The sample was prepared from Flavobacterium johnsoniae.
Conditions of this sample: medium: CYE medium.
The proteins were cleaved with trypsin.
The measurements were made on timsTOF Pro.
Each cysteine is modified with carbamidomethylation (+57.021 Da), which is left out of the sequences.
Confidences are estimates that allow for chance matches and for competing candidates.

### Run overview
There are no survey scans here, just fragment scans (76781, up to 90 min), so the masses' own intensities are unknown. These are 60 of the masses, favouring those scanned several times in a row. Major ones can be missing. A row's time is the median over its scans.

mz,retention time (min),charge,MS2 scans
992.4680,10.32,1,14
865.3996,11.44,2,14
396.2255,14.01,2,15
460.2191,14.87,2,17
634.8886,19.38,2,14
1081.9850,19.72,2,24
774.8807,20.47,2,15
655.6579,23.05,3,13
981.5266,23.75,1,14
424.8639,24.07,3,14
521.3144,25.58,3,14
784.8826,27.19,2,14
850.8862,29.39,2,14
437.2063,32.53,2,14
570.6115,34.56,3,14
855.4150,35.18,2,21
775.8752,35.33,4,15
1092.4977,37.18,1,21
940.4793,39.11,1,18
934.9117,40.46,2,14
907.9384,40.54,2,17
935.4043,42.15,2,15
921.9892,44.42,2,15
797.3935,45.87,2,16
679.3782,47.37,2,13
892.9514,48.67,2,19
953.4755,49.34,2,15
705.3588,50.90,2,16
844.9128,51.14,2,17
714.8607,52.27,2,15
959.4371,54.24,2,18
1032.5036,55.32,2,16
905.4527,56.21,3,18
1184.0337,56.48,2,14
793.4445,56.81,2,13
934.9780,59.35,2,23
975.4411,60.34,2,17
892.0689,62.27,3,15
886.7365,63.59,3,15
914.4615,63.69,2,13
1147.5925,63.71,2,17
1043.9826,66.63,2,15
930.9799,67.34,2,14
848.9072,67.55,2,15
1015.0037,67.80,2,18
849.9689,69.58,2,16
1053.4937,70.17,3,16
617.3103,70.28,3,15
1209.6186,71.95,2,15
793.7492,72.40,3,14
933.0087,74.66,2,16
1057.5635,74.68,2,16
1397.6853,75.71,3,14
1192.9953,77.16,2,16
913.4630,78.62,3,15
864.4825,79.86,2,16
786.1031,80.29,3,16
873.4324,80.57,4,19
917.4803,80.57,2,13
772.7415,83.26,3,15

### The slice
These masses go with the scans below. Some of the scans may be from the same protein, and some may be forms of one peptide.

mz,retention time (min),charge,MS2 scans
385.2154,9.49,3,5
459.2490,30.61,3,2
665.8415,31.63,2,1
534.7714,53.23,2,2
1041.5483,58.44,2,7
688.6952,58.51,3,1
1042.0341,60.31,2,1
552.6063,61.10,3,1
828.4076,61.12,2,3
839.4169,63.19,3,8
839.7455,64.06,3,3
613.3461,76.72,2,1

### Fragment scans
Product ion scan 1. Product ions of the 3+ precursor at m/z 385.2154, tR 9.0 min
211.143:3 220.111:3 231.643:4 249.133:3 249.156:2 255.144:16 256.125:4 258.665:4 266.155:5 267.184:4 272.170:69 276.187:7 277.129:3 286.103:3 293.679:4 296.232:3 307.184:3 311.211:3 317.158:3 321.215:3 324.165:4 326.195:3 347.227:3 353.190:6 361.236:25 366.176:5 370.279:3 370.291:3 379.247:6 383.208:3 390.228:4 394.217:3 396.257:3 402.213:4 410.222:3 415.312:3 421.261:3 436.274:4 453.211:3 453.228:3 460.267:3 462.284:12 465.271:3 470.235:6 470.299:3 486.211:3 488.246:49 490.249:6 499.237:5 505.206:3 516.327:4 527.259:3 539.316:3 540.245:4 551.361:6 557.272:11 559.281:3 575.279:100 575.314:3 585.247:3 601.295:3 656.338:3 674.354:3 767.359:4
Identified fragments: [(231.643, "b4-H2O++"), (249.133, "b2-NH3"), (255.144, "y2-NH3"), (272.170, "y2"), (361.236, "b3-H2O"), (379.247, "b3"), (383.208, "y3-H2O"), (462.284, "b4-H2O"), (470.235, "y4-H2O"), (488.246, "y4"), (557.272, "y5-H2O"), (575.279, "y5"), (656.338, "y6-H2O"), (674.354, "y6")]
Peptide candidates:
1. HKLTVSSEPR | 0.99

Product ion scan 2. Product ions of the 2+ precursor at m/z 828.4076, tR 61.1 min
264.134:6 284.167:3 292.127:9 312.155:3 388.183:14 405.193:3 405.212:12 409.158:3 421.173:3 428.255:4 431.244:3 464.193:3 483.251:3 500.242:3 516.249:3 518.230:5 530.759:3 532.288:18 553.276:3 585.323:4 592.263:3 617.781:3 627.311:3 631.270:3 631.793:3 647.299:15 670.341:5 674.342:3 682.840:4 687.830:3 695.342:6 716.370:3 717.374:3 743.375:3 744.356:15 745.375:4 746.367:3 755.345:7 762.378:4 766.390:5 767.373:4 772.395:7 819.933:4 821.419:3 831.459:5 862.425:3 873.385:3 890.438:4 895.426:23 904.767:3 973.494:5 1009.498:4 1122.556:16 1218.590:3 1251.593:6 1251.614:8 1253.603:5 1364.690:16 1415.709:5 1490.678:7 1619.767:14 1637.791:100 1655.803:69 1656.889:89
Identified fragments: [(264.134, "a2"), (284.167, "y2"), (292.127, "b2"), (388.183, "b3-NH3"), (405.212, "b3"), (431.244, "y3"), (516.249, "b4-H2O"), (532.288, "y4"), (553.276, "y9-NH3++"), (617.781, "y10-NH3++"), (631.270, "b5-NH3"), (674.342, "y11-NH3++"), (682.840, "y11++"), (695.342, "y5"), (743.375, "b6-H2O"), (744.356, "b6-NH3"), (755.345, "b12++"), (766.390, "y6"), (862.425, "a7"), (873.385, "b7-NH3"), (890.438, "b7"), (895.426, "y7"), (1122.556, "y9"), (1251.593, "y10"), (1364.690, "y11"), (1655.803, "prec")]
Peptide candidates:
1. QYIENLEAYTFHK | 0.99
Another precursor seems to contribute: LKVDEVNLVSSYYK [z=2] - b5 585.323, y5 647.299, y6 746.367, y8 973.494

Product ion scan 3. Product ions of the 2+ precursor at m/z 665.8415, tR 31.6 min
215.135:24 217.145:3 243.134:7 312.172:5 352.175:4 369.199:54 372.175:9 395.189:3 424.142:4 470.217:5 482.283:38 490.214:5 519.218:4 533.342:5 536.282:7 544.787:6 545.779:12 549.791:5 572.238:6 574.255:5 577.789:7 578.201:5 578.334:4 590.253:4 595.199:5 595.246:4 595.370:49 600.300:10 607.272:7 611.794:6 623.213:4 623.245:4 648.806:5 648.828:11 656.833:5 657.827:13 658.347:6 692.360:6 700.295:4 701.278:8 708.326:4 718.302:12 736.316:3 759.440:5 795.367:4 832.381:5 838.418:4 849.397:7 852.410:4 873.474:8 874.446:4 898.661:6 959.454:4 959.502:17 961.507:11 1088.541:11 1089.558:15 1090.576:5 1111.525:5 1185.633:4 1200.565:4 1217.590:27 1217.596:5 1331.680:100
Identified fragments: [(215.135, "a2"), (243.134, "b2"), (312.172, "y2"), (352.175, "y3-NH3"), (369.199, "y3"), (372.175, "b3"), (482.283, "y4"), (578.334, "y5-NH3"), (595.370, "y5"), (600.300, "y10-H2O++"), (656.833, "prec-H2O++"), (718.302, "b6-H2O"), (736.316, "b6"), (832.381, "b7-NH3"), (849.397, "b7"), (959.502, "y8"), (1088.541, "y9"), (1200.565, "y10-NH3"), (1217.590, "y10")]
Peptide candidates:
1. IEESNYIIGHR | 0.99

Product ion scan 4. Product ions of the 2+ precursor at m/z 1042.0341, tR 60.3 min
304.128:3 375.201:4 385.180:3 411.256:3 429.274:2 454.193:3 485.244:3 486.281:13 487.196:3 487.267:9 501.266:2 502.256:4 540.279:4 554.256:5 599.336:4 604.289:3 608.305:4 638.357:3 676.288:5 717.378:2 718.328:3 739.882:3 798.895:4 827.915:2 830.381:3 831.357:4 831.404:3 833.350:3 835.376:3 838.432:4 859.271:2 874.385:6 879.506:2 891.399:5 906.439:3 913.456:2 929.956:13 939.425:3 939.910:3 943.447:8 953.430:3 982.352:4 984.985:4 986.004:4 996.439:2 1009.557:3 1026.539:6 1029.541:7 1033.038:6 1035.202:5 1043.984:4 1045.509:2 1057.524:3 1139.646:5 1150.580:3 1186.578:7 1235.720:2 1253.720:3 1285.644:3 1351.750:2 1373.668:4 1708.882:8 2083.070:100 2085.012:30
Identified fragments: [(411.256, "b4-H2O"), (429.274, "b4"), (487.267, "y4"), (827.915, "y15++"), (831.357, "y7"), (879.506, "b9-H2O"), (1026.539, "b10"), (1033.038, "prec-H2O++"), (1057.524, "y9"), (1139.646, "b11"), (1186.578, "y10"), (1235.720, "b12-NH3"), (1285.644, "y11"), (2083.070, "prec")]
Peptide candidates:
1. IITTGPQSVELINN(+0.98)DPNTR | 0.40
2. IITTGPQSVELIN(+0.98)NDPNTR | 0.40
3. none of these | 0.20
The fragments leave the site open.

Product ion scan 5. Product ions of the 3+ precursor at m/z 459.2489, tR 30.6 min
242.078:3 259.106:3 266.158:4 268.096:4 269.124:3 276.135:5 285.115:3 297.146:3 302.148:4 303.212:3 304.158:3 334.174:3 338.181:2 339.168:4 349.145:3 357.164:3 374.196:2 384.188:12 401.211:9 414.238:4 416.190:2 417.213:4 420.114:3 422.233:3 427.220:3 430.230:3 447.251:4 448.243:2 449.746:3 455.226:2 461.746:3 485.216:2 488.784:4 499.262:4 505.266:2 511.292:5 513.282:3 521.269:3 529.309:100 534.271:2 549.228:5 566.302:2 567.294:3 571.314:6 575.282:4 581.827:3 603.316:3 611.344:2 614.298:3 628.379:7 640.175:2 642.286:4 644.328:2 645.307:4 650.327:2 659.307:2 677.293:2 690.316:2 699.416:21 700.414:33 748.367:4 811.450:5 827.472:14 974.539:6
Identified fragments: [(276.135, "internal FQ"), (285.115, "b3-H2O"), (303.212, "y2"), (334.174, "internal SVF"), (384.188, "b4-H2O"), (414.238, "y7++"), (511.292, "y4-H2O"), (529.309, "y4"), (611.344, "y5-NH3"), (628.379, "y5"), (659.307, "b6-H2O"), (699.416, "y6"), (748.367, "b7"), (827.472, "y7"), (974.539, "y8")]
Peptide candidates:
1. SQSVFQAVPERK | 0.99

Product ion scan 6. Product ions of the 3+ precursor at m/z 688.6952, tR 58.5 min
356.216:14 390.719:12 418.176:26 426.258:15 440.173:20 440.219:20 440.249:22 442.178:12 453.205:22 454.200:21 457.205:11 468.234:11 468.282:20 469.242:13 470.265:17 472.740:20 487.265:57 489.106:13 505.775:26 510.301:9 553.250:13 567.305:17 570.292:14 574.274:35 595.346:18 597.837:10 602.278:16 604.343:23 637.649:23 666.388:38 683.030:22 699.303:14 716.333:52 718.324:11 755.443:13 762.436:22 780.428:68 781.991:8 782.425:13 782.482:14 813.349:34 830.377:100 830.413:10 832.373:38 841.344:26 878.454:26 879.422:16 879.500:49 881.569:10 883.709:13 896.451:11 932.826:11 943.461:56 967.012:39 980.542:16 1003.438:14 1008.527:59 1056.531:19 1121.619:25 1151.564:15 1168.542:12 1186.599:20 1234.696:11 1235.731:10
Identified fragments: [(356.216, "internal ELI"), (457.205, "internal INND"), (468.282, "b5"), (470.265, "internal ELIN"), (487.265, "y4"), (602.278, "y5"), (683.030, "prec-NH3+++"), (699.303, "y6-NH3"), (716.333, "y6"), (780.428, "b8"), (813.349, "y7-NH3"), (830.377, "y7"), (879.500, "b9"), (943.461, "y8"), (980.542, "a10"), (1008.527, "b10"), (1056.531, "y9"), (1121.619, "b11"), (1168.542, "y10-NH3"), (1234.696, "b12")]
Peptide candidates:
1. IIT(-18.01)TGPQSVELINNDPNTR | 0.30
2. IITT(-18.01)GPQSVELINNDPNTR | 0.30
3. IITTGPQS(-18.01)VELINNDPNTR | 0.20
4. none of these | 0.20
The fragments leave the site open.

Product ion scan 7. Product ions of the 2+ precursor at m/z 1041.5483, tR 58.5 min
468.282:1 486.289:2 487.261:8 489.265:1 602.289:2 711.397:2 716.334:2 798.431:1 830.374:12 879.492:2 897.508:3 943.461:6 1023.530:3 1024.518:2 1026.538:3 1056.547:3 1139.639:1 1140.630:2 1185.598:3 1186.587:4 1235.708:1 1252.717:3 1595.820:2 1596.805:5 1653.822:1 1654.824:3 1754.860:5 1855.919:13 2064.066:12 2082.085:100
Identified fragments: [(468.282, "b5-H2O"), (486.289, "b5"), (487.261, "y4"), (602.289, "y5"), (711.397, "b7"), (716.334, "y6"), (798.431, "b8"), (830.374, "y7"), (879.492, "b9-H2O"), (897.508, "b9"), (943.461, "y8"), (1026.538, "b10"), (1056.547, "y9"), (1139.639, "b11"), (1185.598, "y10"), (1235.708, "b12-NH3"), (1252.717, "b12"), (1595.820, "b15"), (1596.805, "y14"), (1653.822, "y15"), (1754.860, "y16"), (1855.919, "y17"), (2082.085, "prec")]
Peptide candidates:
1. IITTGPQSVELINNDPNTR | 0.99

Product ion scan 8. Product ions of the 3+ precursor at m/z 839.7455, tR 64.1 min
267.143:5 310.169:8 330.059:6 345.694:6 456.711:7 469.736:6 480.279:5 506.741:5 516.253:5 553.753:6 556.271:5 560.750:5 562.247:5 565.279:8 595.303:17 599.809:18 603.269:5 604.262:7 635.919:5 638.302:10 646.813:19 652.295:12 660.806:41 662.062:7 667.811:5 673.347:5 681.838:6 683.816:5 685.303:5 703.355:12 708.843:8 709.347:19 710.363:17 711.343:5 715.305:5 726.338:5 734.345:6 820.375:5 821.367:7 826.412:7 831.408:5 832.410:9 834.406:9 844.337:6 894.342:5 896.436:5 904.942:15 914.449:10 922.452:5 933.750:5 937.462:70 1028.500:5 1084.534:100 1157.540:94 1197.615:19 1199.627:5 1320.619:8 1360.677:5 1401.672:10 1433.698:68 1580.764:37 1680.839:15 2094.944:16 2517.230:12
Identified fragments: [(480.279, "y4"), (595.303, "y5"), (652.295, "b11-NH3++"), (660.806, "b11++"), (708.843, "b12-NH3++"), (709.347, "y6"), (820.375, "y7-H2O"), (821.367, "y7-NH3"), (831.408, "b14-H2O++"), (896.436, "b8-H2O"), (904.942, "b15++"), (914.449, "b8"), (937.462, "y8"), (1028.500, "b9"), (1084.534, "y9"), (1157.540, "b10"), (1197.615, "y10"), (1320.619, "b11"), (1360.677, "y11"), (1433.698, "b12"), (1580.764, "b13"), (2094.944, "b18")]
Peptide candidates:
1. VTIKDDQNNEYLFVENN(+0.98)GIYK | 0.98

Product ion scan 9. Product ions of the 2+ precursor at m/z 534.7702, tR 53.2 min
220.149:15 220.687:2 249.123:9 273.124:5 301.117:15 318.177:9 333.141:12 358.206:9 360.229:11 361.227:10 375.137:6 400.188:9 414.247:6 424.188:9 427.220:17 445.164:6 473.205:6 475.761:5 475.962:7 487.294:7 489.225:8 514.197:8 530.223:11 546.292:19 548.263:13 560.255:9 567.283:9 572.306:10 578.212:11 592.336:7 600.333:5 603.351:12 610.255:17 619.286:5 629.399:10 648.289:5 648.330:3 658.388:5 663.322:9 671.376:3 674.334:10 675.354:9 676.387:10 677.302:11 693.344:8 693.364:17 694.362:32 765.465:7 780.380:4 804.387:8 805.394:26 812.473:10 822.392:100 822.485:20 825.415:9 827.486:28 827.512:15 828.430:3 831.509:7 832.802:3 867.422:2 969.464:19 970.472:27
Identified fragments: [(301.117, "internal DAN"), (360.229, "y3"), (400.188, "internal DANV"), (424.188, "internal FEF"), (546.292, "y5"), (675.354, "y6-H2O"), (693.364, "y6"), (804.387, "y7-H2O"), (805.394, "y7-NH3"), (822.392, "y7"), (969.464, "y8")]
Peptide candidates:
1. VFEFDANVK | 0.99

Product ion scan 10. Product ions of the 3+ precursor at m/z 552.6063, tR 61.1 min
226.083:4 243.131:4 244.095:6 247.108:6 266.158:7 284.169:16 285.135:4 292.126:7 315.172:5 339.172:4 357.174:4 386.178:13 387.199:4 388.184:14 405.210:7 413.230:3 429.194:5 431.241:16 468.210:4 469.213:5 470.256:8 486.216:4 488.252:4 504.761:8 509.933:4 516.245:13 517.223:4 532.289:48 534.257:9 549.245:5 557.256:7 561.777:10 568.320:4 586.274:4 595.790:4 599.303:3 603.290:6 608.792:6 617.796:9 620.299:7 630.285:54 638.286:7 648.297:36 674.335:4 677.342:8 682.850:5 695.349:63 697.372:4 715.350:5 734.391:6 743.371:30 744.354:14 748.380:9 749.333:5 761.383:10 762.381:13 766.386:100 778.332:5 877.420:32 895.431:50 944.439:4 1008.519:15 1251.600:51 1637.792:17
The same neutral mass as scan 2, in a different charge state and at about the same time. The peaks in common include that scan's y2, y3, y4, y5, y6, y7, y10 and y11++.
Identified fragments: [(226.083, "internal EN-H2O"), (244.095, "internal EN"), (284.169, "y2"), (285.135, "internal FH"), (292.126, "b2"), (339.172, "y5-H2O++"), (357.174, "internal IEN"), (387.199, "b3-H2O"), (388.184, "b3-NH3"), (405.210, "b3"), (413.230, "y3-H2O"), (431.241, "y3"), (486.216, "internal ENLE"), (504.761, "y8++"), (516.245, "b4-H2O"), (517.223, "b4-NH3"), (532.289, "y4"), (534.257, "b4"), (549.245, "internal YTFH"), (561.777, "y9++"), (617.796, "y10-NH3++"), (630.285, "b5-H2O"), (648.297, "b5"), (674.335, "y11-NH3++"), (677.342, "y5-H2O"), (682.850, "y11++"), (695.349, "y5"), (743.371, "b6-H2O"), (744.354, "b6-NH3"), (748.380, "y6-H2O"), (761.383, "b6"), (766.386, "y6"), (877.420, "y7-H2O"), (895.431, "y7"), (944.439, "b8-NH3"), (1008.519, "y8"), (1251.600, "y10")]
Peptide candidates:
1. QYIENLEAYTFHK | 0.99

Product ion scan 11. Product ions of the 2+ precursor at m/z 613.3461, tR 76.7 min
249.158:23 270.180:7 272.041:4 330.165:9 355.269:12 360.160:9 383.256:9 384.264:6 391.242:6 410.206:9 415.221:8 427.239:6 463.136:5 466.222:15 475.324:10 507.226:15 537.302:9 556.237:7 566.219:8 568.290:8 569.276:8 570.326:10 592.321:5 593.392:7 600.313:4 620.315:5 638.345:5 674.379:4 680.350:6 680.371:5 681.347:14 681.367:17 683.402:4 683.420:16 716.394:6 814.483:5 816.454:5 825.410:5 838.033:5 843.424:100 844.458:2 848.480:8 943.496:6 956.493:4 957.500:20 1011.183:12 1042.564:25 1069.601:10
Identified fragments: [(270.180, "b3"), (330.165, "internal LTD"), (466.222, "y4"), (680.371, "y6"), (825.410, "y7-H2O"), (843.424, "y7"), (956.493, "y8"), (1069.601, "y9")]
Peptide candidates:
1. GVLIYLTDFGK | 0.99

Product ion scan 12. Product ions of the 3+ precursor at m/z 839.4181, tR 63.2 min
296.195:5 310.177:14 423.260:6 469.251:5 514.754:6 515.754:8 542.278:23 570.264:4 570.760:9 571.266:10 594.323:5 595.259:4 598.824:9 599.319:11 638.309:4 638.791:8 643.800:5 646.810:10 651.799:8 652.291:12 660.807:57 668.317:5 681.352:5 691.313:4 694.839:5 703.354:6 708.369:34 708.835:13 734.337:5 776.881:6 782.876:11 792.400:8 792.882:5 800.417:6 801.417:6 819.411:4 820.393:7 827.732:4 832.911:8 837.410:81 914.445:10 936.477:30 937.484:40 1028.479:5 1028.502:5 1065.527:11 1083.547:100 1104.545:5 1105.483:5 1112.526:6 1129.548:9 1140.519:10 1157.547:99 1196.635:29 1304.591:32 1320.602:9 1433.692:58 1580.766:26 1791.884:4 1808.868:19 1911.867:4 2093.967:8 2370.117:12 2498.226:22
Relative to scan 8, this peptide measures about 0.98 Da lighter. Recurring here: that scan's b8, b9, b10, b11, b11++, b12 and b13. Shifted by that mass: that scan's b18 to 2093.967, y5 to 594.323, y6 to 708.369, y8 to 936.477, y9 to 1083.547.
Identified fragments: [(296.195, "b3-H2O"), (310.177, "y2"), (423.260, "y3"), (514.754, "b9++"), (542.278, "y9++"), (570.264, "b10-H2O++"), (570.760, "b10-NH3++"), (571.266, "b10-NH3++ isotope"), (594.323, "y5"), (598.824, "y10++"), (651.799, "b11-H2O++"), (652.291, "b11-NH3++"), (660.807, "b11++"), (708.369, "y6"), (708.835, "b12-NH3++"), (792.882, "y13-H2O++"), (800.417, "b7"), (819.411, "y7-H2O"), (820.393, "y7-NH3"), (837.410, "y7"), (914.445, "b8"), (936.477, "y8"), (1028.502, "b9"), (1065.527, "y9-H2O"), (1083.547, "y9"), (1129.548, "a10"), (1140.519, "b10-NH3"), (1157.547, "b10"), (1196.635, "y10"), (1320.602, "b11"), (1433.692, "b12"), (1580.766, "b13"), (1808.868, "b15"), (2093.967, "b18"), (2370.117, "b20")]
Peptide candidates:
1. VTIKDDQNNEYLFVENNGIYK | 0.99

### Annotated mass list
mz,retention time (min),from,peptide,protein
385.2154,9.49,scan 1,HKLTVSSEPR,rpmH
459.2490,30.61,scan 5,SQSVFQAVPERK,Hypothetical lipoprotein (A5FK08)
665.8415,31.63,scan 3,IEESNYIIGHR,Hypothetical lipoprotein (A5FK08)
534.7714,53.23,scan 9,VFEFDANVK,S1 motif domain-containing protein (A0A1M5HMM2)
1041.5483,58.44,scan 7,IITTGPQSVELINNDPNTR,Hypothetical lipoprotein (A5FK08)
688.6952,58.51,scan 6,IIT(-18.01)TGPQSVELINNDPNTR (site uncertain),Hypothetical lipoprotein (A5FK08)
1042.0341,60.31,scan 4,IITTGPQSVELINN(+0.98)DPNTR (only a guess),"Hypothetical lipoprotein (A5FK08), if the peptide is right"
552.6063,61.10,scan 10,QYIENLEAYTFHK,Hypothetical lipoprotein (A5FK08)
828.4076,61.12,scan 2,QYIENLEAYTFHK,Hypothetical lipoprotein (A5FK08)
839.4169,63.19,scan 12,VTIKDDQNNEYLFVENNGIYK,Hypothetical lipoprotein (A5FK08)
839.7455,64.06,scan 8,VTIKDDQNNEYLFVENN(+0.98)GIYK,Hypothetical lipoprotein (A5FK08)
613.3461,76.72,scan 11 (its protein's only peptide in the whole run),GVLIYLTDFGK,"DNA-binding transcriptional regulator, MarR family (A0A1M6XB02) (rests on one peptide)"

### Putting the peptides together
- Scans 2, 3, 5, 6, 7, 8, 10 and 12: 5 peptides of Hypothetical lipoprotein (Fjoh_1435, A5FK08). These scans cover residues 73-105, 184-202, 233-243 and 250-262 of its 391 residues. Scan 4 may belong here too.